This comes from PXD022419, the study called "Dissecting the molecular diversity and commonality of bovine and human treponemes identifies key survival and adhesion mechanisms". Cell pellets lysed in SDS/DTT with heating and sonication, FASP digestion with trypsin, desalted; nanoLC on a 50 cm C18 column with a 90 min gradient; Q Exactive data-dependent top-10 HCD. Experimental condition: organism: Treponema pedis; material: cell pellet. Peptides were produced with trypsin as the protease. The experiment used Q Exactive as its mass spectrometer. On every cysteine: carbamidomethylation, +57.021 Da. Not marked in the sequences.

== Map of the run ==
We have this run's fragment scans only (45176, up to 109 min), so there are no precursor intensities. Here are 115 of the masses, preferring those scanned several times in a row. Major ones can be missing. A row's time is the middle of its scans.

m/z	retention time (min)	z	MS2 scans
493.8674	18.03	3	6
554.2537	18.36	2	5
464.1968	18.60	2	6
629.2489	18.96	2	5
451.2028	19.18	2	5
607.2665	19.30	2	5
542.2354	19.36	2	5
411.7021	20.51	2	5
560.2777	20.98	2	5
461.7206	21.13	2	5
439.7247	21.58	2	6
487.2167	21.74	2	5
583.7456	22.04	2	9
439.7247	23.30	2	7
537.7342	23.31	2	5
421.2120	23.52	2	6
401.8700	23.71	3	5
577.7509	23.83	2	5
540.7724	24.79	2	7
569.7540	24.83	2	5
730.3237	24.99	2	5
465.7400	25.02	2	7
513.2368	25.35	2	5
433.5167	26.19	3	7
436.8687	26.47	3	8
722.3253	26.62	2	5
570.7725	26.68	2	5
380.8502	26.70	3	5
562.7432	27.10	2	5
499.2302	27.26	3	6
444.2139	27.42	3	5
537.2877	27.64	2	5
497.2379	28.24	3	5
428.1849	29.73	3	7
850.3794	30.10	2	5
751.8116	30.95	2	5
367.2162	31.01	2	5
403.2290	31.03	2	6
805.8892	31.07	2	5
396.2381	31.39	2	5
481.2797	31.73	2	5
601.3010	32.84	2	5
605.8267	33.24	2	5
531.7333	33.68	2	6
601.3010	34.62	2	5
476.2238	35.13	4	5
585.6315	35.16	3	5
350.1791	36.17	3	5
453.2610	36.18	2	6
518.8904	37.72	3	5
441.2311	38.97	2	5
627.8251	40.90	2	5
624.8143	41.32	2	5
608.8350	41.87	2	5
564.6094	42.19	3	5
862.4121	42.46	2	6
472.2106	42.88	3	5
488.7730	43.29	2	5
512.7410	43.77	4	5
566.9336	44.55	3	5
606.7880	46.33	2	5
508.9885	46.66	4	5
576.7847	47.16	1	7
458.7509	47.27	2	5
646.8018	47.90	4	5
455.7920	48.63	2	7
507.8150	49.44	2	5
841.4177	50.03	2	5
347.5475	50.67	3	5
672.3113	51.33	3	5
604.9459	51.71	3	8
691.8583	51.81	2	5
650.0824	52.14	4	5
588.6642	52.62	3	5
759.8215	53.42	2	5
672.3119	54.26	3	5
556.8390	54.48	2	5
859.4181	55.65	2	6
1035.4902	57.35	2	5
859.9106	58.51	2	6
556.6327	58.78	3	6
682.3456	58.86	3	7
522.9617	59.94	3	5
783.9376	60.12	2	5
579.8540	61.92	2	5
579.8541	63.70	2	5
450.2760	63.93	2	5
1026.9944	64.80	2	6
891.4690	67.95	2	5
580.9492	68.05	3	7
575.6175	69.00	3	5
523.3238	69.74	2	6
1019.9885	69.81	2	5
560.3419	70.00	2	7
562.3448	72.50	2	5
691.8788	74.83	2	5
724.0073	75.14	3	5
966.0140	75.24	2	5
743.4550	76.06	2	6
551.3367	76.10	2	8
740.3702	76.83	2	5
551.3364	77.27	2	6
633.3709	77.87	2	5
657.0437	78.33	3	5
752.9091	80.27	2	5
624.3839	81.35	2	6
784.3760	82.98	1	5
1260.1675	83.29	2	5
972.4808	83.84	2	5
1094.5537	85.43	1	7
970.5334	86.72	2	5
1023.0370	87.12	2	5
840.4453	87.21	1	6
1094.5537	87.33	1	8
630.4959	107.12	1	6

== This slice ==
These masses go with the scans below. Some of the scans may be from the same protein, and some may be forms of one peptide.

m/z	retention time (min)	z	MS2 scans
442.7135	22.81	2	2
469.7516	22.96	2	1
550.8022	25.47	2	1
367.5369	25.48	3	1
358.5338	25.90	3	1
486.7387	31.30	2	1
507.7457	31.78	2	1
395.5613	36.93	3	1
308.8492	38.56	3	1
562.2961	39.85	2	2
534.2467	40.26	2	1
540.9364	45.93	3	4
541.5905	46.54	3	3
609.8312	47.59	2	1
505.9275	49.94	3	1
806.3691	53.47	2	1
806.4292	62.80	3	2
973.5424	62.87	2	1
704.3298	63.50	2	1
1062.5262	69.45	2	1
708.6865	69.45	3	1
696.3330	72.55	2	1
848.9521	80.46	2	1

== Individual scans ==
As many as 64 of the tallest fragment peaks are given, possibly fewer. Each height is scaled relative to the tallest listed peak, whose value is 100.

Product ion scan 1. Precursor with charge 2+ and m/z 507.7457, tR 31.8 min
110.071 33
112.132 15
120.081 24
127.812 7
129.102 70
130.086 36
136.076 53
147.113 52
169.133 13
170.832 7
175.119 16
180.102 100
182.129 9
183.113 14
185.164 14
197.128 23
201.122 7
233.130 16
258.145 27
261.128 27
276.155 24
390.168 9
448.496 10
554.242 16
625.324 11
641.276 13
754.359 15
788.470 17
Shortlist:
1. LM(ox)LSYDEK [99%]
Protein: Transcription elongation factor GreA (greA, S5ZYJ4, Treponema pedis)
Fragment ions:
129.102: y1-H2O
136.076: imm(Y)
147.113: y1
130.086: y1-NH3
258.145: y2-H2O
261.128: b2
276.155: y2
197.128: b2-CH4SO
233.130: a2
554.242: y4
754.359: y6
183.113: internal LS-H2O
641.276: y5
201.122: internal LS

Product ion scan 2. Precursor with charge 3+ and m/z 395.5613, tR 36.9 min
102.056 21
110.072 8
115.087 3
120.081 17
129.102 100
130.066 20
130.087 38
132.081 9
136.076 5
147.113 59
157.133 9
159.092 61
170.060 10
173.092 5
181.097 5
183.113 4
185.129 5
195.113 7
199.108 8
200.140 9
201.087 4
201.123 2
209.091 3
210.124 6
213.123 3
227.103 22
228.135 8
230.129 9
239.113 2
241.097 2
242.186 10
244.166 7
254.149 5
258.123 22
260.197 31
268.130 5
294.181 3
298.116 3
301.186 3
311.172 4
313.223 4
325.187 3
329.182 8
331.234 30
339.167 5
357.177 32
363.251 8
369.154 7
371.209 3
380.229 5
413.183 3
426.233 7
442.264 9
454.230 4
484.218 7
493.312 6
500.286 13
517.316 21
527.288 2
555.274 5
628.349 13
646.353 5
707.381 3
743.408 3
Shortlist:
1. IKAEPEWALK [99%]
Protein: Transcription elongation factor GreA (greA, S5ZYJ4, Treponema pedis)
Fragment ions:
129.102: y1-H2O
159.092: imm(W)
147.113: y1
130.087: y1-NH3
260.197: y2
331.234: y3
227.103: internal EP
258.123: internal WA
517.316: y4
102.056: imm(E)
628.349: y5-H2O
500.286: y4-NH3
242.186: b2
230.129: internal WA-CO
442.264: b4
200.140: internal KA
157.133: internal AL-CO
329.182: internal KAE
199.108: internal EP-CO
426.233: internal KAEP
484.218: internal PEWA
646.353: y5
185.129: internal AL
173.092: internal AE-CO
201.087: internal AE
313.223: b3
311.172: internal KAE-H2O
413.183: internal PEW
371.209: internal WAL
213.123: b4-NH3++
209.091: internal EP-H2O
743.408: y6
527.288: y9-H2O++

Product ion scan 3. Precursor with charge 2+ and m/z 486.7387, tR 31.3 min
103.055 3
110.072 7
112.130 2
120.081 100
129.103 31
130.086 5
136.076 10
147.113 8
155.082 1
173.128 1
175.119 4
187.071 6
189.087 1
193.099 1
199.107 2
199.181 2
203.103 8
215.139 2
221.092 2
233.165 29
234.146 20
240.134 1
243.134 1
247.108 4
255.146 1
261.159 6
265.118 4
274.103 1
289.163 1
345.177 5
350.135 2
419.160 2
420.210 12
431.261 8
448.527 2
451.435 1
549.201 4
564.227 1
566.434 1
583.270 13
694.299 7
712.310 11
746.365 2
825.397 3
Shortlist:
1. FLEYGESK [99%]
Protein: Transcription elongation factor GreA (greA, S5ZYJ4, Treponema pedis)
Fragment ions:
120.081: imm(F)
129.103: y1-H2O
233.165: a2
234.146: y2
583.270: y5
420.210: y4
712.310: y6
136.076: imm(Y)
147.113: y1
694.299: y6-H2O
187.071: internal GE
261.159: b2
130.086: y1-NH3
345.177: y3-H2O
825.397: y7
215.139: internal LE-CO
350.135: internal EYG
221.092: internal YG
243.134: internal LE
274.103: internal GES

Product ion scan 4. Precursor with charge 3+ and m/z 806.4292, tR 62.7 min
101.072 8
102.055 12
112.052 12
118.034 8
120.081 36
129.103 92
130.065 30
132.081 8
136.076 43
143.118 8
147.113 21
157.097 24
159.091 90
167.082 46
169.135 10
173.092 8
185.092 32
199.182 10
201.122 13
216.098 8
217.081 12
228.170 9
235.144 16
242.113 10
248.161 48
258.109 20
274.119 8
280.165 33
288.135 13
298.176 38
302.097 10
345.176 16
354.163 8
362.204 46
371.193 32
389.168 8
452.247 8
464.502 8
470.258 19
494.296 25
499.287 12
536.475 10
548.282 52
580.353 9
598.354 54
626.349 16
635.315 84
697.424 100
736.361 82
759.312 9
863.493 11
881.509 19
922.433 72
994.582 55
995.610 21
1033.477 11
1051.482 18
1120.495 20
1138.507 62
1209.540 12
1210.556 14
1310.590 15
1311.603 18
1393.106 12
Shortlist:
1. VKQELVPSLLTASEWTSWNTK [99%]
Protein: Transcription elongation factor GreA (greA, S5ZYJ4, Treponema pedis)
Fragment ions:
697.424: b6
129.103: y1-H2O
159.091: imm(W)
635.315: y5
736.361: y6
922.433: y7
1138.507: y9
994.582: b9
598.354: b5
548.282: y4
248.161: y2
362.204: y3
167.082: internal PS-H2O
298.176: internal PSL
280.165: internal PSL-H2O
371.193: internal QEL
185.092: internal PS
157.097: internal PS-CO
147.113: y1
1120.495: y9-H2O
258.109: internal QE
881.509: b8
470.258: internal QELV
1311.603: y11 isotope
1051.482: y8
345.176: y3-NH3
1310.590: y11
201.122: internal SL
288.135: internal WT
102.055: imm(E)
1209.540: y10
217.081: internal SE
499.287: internal KQEL
1033.477: y8-H2O
863.493: b8-H2O
580.353: b5-H2O
228.170: b2
274.119: internal SW
173.092: y3-NH3++
216.098: internal NT
389.168: internal TASE
101.072: imm(Q)

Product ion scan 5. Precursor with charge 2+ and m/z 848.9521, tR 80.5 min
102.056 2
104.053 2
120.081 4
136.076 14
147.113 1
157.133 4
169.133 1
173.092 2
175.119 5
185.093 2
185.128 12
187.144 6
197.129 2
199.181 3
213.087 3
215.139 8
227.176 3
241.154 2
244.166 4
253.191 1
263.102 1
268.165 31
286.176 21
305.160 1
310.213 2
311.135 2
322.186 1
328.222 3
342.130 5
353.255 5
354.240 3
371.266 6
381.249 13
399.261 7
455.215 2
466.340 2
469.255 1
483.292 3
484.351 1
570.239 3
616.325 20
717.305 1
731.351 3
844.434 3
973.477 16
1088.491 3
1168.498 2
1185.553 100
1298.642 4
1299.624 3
Shortlist:
1. LATLIPDEIDFFFR [99%]
Protein: Transcription elongation factor GreA (greA, S5ZYJ4, Treponema pedis)
Fragment ions:
1185.553: y9
268.165: b3-H2O
286.176: b3
616.325: y4
973.477: y7
381.249: b4-H2O
185.128: b2
215.139: internal TL
399.261: b4
371.266: a4
187.144: internal TL-CO
175.119: y1
342.130: internal PDE
120.081: imm(F)
1298.642: y10
157.133: a2
227.176: internal LI
199.181: internal LI-CO
731.351: y5
213.087: internal PD
844.434: y6
328.222: internal TLI
570.239: internal PDEID
455.215: internal IPDE
102.056: imm(E)
197.129: internal TL-H2O
310.213: internal TLI-H2O
173.092: internal AT
185.093: internal PD-CO
305.160: y2-NH3
717.305: internal PDEIDF
263.102: internal DF
469.255: y3
322.186: y2

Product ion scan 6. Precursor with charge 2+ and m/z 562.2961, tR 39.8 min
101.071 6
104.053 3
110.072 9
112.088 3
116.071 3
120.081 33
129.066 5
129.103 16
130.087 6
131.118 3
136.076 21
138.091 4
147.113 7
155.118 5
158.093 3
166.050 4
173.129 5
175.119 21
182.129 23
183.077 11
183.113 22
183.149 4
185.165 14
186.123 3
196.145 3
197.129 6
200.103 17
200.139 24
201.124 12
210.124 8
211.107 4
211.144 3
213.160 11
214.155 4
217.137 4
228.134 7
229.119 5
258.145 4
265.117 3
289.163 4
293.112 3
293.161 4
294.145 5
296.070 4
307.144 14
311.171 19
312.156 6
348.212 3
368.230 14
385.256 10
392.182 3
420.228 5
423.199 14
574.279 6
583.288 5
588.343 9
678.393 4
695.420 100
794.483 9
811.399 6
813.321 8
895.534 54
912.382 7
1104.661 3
Shortlist:
1. AQIVEYLCK [90%]
Protein: Transcription elongation factor GreA (greA, S5ZYJ4, Treponema pedis)
Fragment ions:
136.076: imm(Y)
200.103: b2
129.103: y1-H2O
307.144: y2
183.077: b2-NH3
147.113: y1
101.071: imm(Q)
130.087: y1-NH3
811.399: y6
420.228: y3
583.288: y4

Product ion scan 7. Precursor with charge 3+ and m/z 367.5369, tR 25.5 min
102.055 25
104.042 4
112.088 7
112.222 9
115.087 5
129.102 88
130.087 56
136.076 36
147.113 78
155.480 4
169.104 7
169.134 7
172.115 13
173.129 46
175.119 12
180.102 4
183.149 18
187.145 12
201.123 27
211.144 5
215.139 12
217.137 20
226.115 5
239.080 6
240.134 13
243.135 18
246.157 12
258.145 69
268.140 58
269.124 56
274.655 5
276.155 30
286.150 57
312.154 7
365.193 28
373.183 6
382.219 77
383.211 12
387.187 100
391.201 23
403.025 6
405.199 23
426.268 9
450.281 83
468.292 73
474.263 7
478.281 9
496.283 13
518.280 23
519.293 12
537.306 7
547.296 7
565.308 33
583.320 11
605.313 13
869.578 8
Shortlist:
1. ERPISLEEK [99%]
Protein: Transcription elongation factor GreA (greA, S5ZYJ4, Treponema pedis)
Fragment ions:
387.187: y3-H2O
129.102: y1-H2O
147.113: y1
468.292: a4
258.145: y2-H2O
268.140: b2-H2O
286.150: b2
130.087: y1-NH3
269.124: b2-NH3
173.129: internal IS-CO
565.308: b5-H2O
276.155: y2
365.193: b3-H2O
201.123: internal IS
102.055: a1
518.280: y4
405.199: y3
243.135: internal LE
183.149: internal PI-CO
605.313: y5
496.283: b4
240.134: b4-NH3++
215.139: internal LE-CO
583.320: b5
478.281: b4-H2O
112.088: imm(R-NH3)
211.144: internal PI

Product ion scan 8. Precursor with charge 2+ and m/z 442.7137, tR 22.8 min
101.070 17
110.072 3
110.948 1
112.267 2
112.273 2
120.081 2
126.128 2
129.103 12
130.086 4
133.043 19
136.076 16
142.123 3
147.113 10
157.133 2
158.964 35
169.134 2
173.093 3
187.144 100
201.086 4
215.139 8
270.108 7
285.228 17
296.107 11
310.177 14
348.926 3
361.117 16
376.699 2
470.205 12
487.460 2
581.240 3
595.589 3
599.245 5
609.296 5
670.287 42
Shortlist:
1. TLAECYK [99%]
Protein: Transcription elongation factor GreA (greA, S5ZYJ4, Treponema pedis)
Fragment ions:
187.144: a2
670.287: y5
133.043: imm(C(cam))
136.076: imm(Y)
361.117: internal AEC
310.177: y2
470.205: y3
129.103: y1-H2O
147.113: y1
215.139: b2
599.245: y4
201.086: internal AE
130.086: y1-NH3
173.093: internal AE-CO
581.240: y4-H2O

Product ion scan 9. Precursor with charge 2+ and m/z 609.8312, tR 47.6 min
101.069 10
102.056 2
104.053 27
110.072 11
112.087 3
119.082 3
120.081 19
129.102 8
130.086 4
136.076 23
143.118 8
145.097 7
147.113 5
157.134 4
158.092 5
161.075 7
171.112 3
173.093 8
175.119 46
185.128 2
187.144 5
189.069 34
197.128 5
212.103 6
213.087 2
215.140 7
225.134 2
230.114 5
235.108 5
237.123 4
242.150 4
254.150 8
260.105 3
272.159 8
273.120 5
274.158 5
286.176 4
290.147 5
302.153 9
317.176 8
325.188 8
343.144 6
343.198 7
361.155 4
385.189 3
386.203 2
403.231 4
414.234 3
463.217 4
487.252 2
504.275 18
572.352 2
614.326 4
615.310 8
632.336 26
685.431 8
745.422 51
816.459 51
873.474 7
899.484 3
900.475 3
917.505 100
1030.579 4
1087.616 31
Shortlist:
1. MGITALQTLDR [99%]
Protein: Transcription elongation factor GreA (greA, S5ZYJ4, Treponema pedis)
Fragment ions:
917.505: y8
745.422: y6
816.459: y7
175.119: y1
189.069: b2
1087.616: y10
104.053: imm(M)
632.336: y5
504.275: y4
302.153: b3
143.118: internal GI-CO
272.159: internal GIT
325.188: internal LQT-H2O
173.093: internal TA
254.150: internal GIT-H2O
615.310: y5-NH3
145.097: internal TA-CO
343.198: internal LQT
215.140: internal IT
161.075: a2
212.103: internal QT-H2O
273.120: y2-NH3
274.158: a3
187.144: internal IT-CO
230.114: internal QT
197.128: internal IT-H2O
290.147: y2
158.092: y1-NH3
614.326: y5-H2O
403.231: y3
157.134: internal AL-CO
286.176: internal ITA
242.150: internal LQ
171.112: internal GI
385.189: b4-H2O
414.234: internal TALQ
112.087: imm(R-NH3)
900.475: y8-NH3
185.128: internal AL
487.252: y4-NH3
386.203: y3-NH3

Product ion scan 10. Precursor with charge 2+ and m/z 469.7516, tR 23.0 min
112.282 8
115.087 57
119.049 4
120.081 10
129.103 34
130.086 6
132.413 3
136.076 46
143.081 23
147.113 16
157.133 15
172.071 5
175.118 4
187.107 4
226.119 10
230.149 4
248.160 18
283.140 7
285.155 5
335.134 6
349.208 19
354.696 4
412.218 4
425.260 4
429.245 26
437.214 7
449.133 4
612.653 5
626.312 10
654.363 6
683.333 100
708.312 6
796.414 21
Shortlist:
1. AAIGNYTTK [99%]
Protein: Transcription elongation factor GreA (greA, S5ZYJ4, Treponema pedis)
Fragment ions:
683.333: y6
115.087: a2
136.076: imm(Y)
129.103: y1-H2O
143.081: b2
796.414: y7
349.208: y3
248.160: y2
147.113: y1
626.312: y5
130.086: y1-NH3
335.134: internal GNY
285.155: internal IGN
172.071: internal GN
230.149: y2-H2O

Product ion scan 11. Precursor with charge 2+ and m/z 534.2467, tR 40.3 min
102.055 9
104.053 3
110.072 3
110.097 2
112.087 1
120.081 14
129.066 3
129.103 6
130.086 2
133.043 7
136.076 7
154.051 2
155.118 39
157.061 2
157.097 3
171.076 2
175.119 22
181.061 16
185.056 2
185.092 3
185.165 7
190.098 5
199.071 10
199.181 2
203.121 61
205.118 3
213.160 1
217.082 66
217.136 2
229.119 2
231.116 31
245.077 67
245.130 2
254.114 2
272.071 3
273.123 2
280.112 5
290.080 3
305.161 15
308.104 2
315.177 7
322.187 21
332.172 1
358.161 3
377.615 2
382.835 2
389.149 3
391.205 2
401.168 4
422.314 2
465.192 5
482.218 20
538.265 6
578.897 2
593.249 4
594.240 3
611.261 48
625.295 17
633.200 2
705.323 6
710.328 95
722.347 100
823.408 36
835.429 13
Shortlist:
1. DEIVECFR [99%]
Protein: Transcription elongation factor GreA (greA, S5ZYJ4, Treponema pedis)
Fragment ions:
710.328: y5
245.077: b2
217.082: a2
611.261: y4
823.408: y6
175.119: y1
322.187: y2
482.218: y3
305.161: y2-NH3
120.081: imm(F)
102.055: imm(E)
185.165: internal IV-CO
133.043: imm(C(cam))
465.192: y3-NH3
280.112: internal CF-CO
593.249: y4-H2O
272.071: internal EC-H2O
358.161: b3
594.240: y4-NH3
290.080: internal EC
389.149: internal VEC
308.104: internal CF
229.119: internal VE
213.160: internal IV
112.087: imm(R-NH3)
Probable second peptide in the scan: VMLPSSEFR/2 at m/z 533.27, with b2 231.116, y4 538.265, y5 625.295, y6 722.347, y7 835.429

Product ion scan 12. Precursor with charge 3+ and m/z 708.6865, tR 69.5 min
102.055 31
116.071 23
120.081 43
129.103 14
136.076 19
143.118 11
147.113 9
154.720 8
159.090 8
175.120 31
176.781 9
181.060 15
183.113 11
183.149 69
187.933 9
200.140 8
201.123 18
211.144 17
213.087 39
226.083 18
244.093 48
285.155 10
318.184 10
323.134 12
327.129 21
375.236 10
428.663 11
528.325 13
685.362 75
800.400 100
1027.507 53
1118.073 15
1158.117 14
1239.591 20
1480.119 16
Shortlist:
1. ENPIFGINPDNIDFYTVR [90%]
Protein: Transcription elongation factor GreA (greA, S5ZYJ4, Treponema pedis)
Fragment ions:
800.400: y6
685.362: y5
183.149: internal PI-CO
1027.507: y8
244.093: b2
120.081: imm(F)
213.087: internal PD
102.055: a1
175.120: y1
327.129: internal NPD
1239.591: y10
136.076: imm(Y)
201.123: internal TV
226.083: b2-H2O
211.144: internal PI
323.134: b3-H2O
183.113: internal TV-H2O
285.155: internal GIN
375.236: y3

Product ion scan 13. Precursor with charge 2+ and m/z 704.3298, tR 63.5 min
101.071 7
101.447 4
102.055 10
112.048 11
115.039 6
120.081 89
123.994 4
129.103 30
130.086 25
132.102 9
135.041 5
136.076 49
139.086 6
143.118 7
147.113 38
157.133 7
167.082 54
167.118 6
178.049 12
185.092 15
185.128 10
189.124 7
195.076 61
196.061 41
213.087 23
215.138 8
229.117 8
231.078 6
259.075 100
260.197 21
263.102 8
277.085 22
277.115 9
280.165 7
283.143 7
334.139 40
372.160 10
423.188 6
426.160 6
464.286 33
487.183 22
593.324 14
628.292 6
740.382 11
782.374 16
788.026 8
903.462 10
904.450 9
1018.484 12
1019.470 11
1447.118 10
Shortlist:
1. EM(ox)LDYFEGFLK [99%]
Protein: Transcription elongation factor GreA (greA, S5ZYJ4, Treponema pedis)
Fragment ions:
259.075: b2-H2O
120.081: imm(F)
136.076: imm(Y)
334.139: internal FEG
147.113: y1
464.286: y4
129.103: y1-H2O
130.086: y1-NH3
213.087: b2-CH4SO
277.085: b2
487.183: b4-H2O
260.197: y2
593.324: y5
1018.484: y8
903.462: y7
372.160: b3-H2O
102.055: a1
229.117: internal LD

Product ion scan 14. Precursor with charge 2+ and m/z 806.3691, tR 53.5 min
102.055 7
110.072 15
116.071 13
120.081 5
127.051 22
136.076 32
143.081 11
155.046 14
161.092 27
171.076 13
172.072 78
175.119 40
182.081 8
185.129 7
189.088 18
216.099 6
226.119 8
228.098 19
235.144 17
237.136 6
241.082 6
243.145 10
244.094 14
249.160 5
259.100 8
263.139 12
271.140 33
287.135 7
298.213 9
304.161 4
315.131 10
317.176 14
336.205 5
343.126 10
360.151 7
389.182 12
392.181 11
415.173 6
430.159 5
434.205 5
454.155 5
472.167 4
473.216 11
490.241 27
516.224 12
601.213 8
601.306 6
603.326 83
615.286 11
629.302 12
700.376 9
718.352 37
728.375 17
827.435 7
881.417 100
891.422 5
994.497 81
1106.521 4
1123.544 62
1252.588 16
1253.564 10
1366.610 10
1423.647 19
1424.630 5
Shortlist:
1. TSGNEEIYDIWER [99%]
Protein: Transcription elongation factor GreA (greA, S5ZYJ4, Treponema pedis)
Fragment ions:
881.417: y6
603.326: y4
994.497: y7
172.072: internal GN
1123.544: y8
175.119: y1
718.352: y5
136.076: imm(Y)
161.092: a2
490.241: y3
228.098: b3-H2O
1423.647: y11
189.088: b2
1252.588: y9
244.094: internal NE
171.076: b2-H2O
473.216: y3-NH3
392.181: internal IYD
343.126: b4-NH3
601.213: b6-NH3
287.135: y2-NH3
360.151: b4
102.055: imm(E)
216.099: internal NE-CO
430.159: internal GNEE
1106.521: y8-NH3
472.167: b5-NH3
304.161: y2

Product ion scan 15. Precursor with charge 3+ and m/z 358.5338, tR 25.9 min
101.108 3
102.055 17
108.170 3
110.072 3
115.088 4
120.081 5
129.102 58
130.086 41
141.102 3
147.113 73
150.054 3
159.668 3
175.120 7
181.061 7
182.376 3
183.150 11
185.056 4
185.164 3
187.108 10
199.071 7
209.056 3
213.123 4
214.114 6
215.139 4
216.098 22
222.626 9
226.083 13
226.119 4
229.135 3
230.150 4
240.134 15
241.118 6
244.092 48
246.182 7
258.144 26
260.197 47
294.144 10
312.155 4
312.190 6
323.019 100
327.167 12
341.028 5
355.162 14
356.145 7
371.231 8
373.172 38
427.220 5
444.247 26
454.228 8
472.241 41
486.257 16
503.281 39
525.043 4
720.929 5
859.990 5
Shortlist:
1. KEDVVNEIK [98%]
Protein: Transcription elongation factor GreA (greA, S5ZYJ4, Treponema pedis)
Fragment ions:
147.113: y1
129.102: y1-H2O
244.092: internal NE
260.197: y2
472.241: b4
130.086: y1-NH3
503.281: y4
373.172: b3
258.144: b2
444.247: a4
216.098: internal NE-CO
102.055: imm(E)
486.257: y4-NH3
240.134: b2-H2O
355.162: b3-H2O
226.083: internal NE-H2O
371.231: y3-H2O
454.228: b4-H2O
356.145: b3-NH3
241.118: b2-NH3
230.150: a2
101.108: a1

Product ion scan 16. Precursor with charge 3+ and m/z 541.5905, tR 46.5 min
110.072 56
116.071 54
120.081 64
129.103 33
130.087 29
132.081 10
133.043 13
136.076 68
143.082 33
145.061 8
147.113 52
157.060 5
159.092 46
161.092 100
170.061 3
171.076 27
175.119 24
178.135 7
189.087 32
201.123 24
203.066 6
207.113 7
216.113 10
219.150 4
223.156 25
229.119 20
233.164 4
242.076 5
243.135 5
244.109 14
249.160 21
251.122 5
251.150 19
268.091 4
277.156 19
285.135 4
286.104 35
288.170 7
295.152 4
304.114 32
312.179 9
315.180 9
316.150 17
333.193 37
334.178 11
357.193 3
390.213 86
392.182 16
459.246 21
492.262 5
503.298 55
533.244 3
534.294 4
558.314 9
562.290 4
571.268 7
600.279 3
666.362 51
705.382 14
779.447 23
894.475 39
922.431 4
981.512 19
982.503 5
Shortlist:
1. HISFDTGCFVFHR [99%]
Protein: Transcription elongation factor GreA (greA, S5ZYJ4, Treponema pedis)
Fragment ions:
120.081: imm(F)
110.072: imm(H)
223.156: a2
175.119: y1
459.246: y3
251.150: b2
705.382: y5
133.043: imm(C(cam))
558.314: y4
312.179: y2
295.152: y2-NH3
922.431: y7
600.279: b5
Probable second peptide in the scan: TSDLYLGWK/2 at m/z 541.78, with y1 147.113, b2 189.087, b3 304.114, y2 333.193, y3 390.213, y4 503.298, y5 666.362, y6 779.447, y7 894.475

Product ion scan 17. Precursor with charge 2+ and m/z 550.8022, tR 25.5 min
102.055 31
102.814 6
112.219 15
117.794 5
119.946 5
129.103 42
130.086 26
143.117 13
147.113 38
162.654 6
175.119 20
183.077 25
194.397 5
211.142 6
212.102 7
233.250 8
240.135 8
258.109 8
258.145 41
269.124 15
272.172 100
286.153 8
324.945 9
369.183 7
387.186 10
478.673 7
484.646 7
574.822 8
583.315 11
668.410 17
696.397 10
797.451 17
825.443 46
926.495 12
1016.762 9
Same neutral mass as scan 7, at another charge and at about the same time. Shared peaks include scan 7's b2, b5 and y1.
Shortlist:
1. ERPISLEEK [98%]
Protein: Transcription elongation factor GreA (greA, S5ZYJ4, Treponema pedis)
Fragment ions:
825.443: b7
129.103: y1-H2O
258.145: y2-H2O
147.113: y1
102.055: a1
130.086: y1-NH3
797.451: y7-H2O
668.410: a6
269.124: b2-NH3
583.315: b5
387.186: y3-H2O
696.397: b6
240.135: b4-NH3++
286.153: b2
211.142: internal PI

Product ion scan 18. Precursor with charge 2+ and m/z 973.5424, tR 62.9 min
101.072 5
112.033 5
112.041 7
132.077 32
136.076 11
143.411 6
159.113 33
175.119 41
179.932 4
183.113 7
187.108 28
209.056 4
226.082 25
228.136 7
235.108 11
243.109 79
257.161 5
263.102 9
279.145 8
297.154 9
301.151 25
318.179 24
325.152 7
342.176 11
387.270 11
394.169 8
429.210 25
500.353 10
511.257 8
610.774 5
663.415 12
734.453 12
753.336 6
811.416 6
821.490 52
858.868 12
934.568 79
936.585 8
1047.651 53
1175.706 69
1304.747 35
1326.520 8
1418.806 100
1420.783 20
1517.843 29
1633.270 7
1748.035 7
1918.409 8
Shortlist:
1. SVNQVNEQIISAYILVR [99%]
Protein: Transcription elongation factor GreA (greA, S5ZYJ4, Treponema pedis)
Fragment ions:
1418.806: y12
934.568: y8
243.109: internal NQ
1175.706: y10
1047.651: y9
821.490: y7
175.119: y1
1304.747: y11
159.113: a2
1517.843: y13
187.108: b2
429.210: b4
301.151: b3
734.453: y6
663.415: y5
342.176: internal VNQ
235.108: internal AY
136.076: imm(Y)
387.270: y3
500.353: y4
511.257: b5-NH3
101.072: imm(Q)
257.161: y2-NH3

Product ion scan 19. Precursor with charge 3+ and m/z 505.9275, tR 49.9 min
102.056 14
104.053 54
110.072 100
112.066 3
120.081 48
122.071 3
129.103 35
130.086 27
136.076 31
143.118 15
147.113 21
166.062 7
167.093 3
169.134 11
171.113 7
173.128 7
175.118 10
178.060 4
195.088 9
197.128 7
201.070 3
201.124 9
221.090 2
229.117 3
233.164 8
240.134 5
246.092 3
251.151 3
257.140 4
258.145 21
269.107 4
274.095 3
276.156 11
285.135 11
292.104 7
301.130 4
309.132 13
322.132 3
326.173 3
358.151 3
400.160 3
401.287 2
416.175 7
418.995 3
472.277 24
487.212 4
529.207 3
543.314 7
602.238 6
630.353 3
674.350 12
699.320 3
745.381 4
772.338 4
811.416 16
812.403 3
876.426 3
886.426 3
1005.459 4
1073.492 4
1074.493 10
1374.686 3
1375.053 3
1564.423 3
Shortlist:
1. FIIHEMDNDLIR [99%]
Protein: Transporter (TPE_2764, S6A5B9, Treponema pedis)
Fragment ions:
110.072: imm(H)
104.053: imm(M)
120.081: imm(F)
102.056: imm(E)
175.118: y1
233.164: a2
1005.459: y8
745.381: y6
886.426: b7
876.426: y7
630.353: y5
401.287: y3
Probable second peptide in the scan: MNGHYGLGIDFHMAPVEK/4 at m/z 504.74, with y1 147.113, b2 246.092, y2 276.156, y4 472.277, y5 543.314, y6 674.350, y7 811.416

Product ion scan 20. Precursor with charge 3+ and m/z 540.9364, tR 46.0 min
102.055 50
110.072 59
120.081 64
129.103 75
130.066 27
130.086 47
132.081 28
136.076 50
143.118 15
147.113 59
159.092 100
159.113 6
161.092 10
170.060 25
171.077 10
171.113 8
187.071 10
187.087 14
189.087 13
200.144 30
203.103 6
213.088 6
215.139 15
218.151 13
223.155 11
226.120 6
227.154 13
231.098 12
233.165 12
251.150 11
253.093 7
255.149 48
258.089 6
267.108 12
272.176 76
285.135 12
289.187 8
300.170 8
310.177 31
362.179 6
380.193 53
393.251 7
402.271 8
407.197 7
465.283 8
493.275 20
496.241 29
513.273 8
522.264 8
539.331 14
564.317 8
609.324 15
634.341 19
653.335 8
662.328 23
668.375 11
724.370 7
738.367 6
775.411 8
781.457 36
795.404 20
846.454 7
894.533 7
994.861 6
Shortlist:
1. TPHFGLETEIGEYK [90%]
Protein: Transporter (TPE_2764, S6A5B9, Treponema pedis)
Fragment ions:
129.103: y1-H2O
120.081: imm(F)
110.072: imm(H)
147.113: y1
136.076: imm(Y)
102.055: imm(E)
130.086: y1-NH3
310.177: y2
496.241: y4
609.324: y5
171.113: a2
653.335: b6
738.367: y6
Probable second peptide in the scan: WLLEHIAAK/2 at m/z 540.82, with y2 218.151, y3 289.187, b2 300.170, y4 402.271, y5 539.331, y6 668.375, y7 781.457

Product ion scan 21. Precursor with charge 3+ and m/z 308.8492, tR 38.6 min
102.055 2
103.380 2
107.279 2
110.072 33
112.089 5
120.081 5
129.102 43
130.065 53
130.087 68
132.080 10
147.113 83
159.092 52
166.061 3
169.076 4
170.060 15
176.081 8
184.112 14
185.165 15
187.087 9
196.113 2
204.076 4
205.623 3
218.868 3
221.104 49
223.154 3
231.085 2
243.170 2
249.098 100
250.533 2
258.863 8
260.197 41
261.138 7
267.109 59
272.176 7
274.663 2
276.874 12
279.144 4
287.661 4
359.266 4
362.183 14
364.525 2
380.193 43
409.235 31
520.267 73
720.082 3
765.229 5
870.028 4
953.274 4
Shortlist:
1. EHIWVLK [85%]
2. anything else [15%]
Protein: Transcription elongation factor GreA (greA, S5ZYJ4, Treponema pedis)
Fragment ions:
249.098: b2-H2O
147.113: y1
130.087: y1-NH3
267.109: b2
159.092: imm(W)
129.102: y1-H2O
380.193: b3
260.197: y2
110.072: imm(H)
362.183: b3-H2O
359.266: y3
102.055: a1
243.170: y2-NH3

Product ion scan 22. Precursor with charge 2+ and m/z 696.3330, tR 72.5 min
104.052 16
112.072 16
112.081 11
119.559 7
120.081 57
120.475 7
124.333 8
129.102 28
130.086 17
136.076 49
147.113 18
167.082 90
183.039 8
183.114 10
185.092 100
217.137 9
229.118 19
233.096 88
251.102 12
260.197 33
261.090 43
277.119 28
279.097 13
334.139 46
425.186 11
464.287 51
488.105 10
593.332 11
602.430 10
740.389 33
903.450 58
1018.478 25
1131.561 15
Compared with scan 13, the neutral mass is about 15.99 Da lighter. Shared peaks include scan 13's y1, y2, y4, y5, y7 and y8. Moved by the same mass: scan 13's b2 to 261.090.
Shortlist:
1. EMLDYFEGFLK [99%]
Protein: Transcription elongation factor GreA (greA, S5ZYJ4, Treponema pedis)
Fragment ions:
233.096: a2
903.450: y7
120.081: imm(F)
464.287: y4
136.076: imm(Y)
334.139: internal FEG
261.090: b2
740.389: y6
260.197: y2
129.102: y1-H2O
277.119: internal FE
1018.478: y8
229.118: internal LD
147.113: y1
130.086: y1-NH3
104.052: imm(M)
1131.561: y9
279.097: internal DY
251.102: internal DY-CO
593.332: y5

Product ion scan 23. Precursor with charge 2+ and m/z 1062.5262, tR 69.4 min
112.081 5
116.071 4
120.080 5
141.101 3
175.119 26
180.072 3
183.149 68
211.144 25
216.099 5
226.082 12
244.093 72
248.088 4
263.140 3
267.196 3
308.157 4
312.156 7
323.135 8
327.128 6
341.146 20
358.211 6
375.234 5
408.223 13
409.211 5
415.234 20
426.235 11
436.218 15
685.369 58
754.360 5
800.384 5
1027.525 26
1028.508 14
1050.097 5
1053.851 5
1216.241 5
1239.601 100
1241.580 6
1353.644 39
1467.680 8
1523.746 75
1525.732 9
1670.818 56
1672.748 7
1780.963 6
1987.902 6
Same neutral mass as scan 12, in a different charge state and at about the same time. The peaks in common include that scan's b2, y1, y3, y5, y6, y8 and y10.
Shortlist:
1. ENPIFGINPDNIDFYTVR [99%]
Protein: Transcription elongation factor GreA (greA, S5ZYJ4, Treponema pedis)
Fragment ions:
1239.601: y10
1523.746: y13
244.093: b2
183.149: internal PI-CO
685.369: y5
1670.818: y14
1353.644: y11
1027.525: y8
175.119: y1
211.144: internal PI
341.146: b3
415.234: internal PIFG
436.218: b4-H2O
226.082: b2-H2O
323.135: b3-H2O
327.128: internal NPD
358.211: y3-NH3
800.384: y6
216.099: a2
375.234: y3
120.080: imm(F)

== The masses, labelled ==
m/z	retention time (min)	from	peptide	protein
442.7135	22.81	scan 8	TLAECYK	greA
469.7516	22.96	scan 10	AAIGNYTTK	greA
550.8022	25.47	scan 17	ERPISLEEK	greA
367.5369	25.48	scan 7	ERPISLEEK	greA
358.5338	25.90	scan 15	KEDVVNEIK	greA
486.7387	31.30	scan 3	FLEYGESK	greA
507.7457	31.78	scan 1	LM(ox)LSYDEK	greA
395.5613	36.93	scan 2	IKAEPEWALK	greA
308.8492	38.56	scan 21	EHIWVLK	greA
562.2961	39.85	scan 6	AQIVEYLCK	greA
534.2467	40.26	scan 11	DEIVECFR	greA
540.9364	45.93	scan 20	TPHFGLETEIGEYK	Transporter (S6A5B9)
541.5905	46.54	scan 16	HISFDTGCFVFHR	greA
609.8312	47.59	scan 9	MGITALQTLDR	greA
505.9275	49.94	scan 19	FIIHEMDNDLIR	Transporter (S6A5B9)
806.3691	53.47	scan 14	TSGNEEIYDIWER	greA
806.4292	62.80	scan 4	VKQELVPSLLTASEWTSWNTK	greA
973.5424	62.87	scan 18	SVNQVNEQIISAYILVR	greA
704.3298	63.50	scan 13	EM(ox)LDYFEGFLK	greA
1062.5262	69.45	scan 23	ENPIFGINPDNIDFYTVR	greA
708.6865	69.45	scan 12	ENPIFGINPDNIDFYTVR	greA
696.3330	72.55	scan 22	EMLDYFEGFLK	greA
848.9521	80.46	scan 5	LATLIPDEIDFFFR	greA

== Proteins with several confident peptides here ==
- Scans 1, 2, 3, 4, 5, 6, 7, 8, 9, 10, 11, 12, 13, 14, 15, 16, 17, 18, 21, 22 and 23: 18 peptides of Transcription elongation factor GreA (greA, S5ZYJ4, Treponema pedis). These scans cover residues 10-18, 32-40, 88-96, 98-105, 110-129, 184-197, 237-244, 250-257, 292-304, 335-352, 364-373, 388-408, 415-441 and 477-504 of its 891 residues.
- Scans 19 and 20: 2 peptides of Transporter (TPE_2764, S6A5B9, Treponema pedis). These scans cover residues 204-229 of its 238 residues.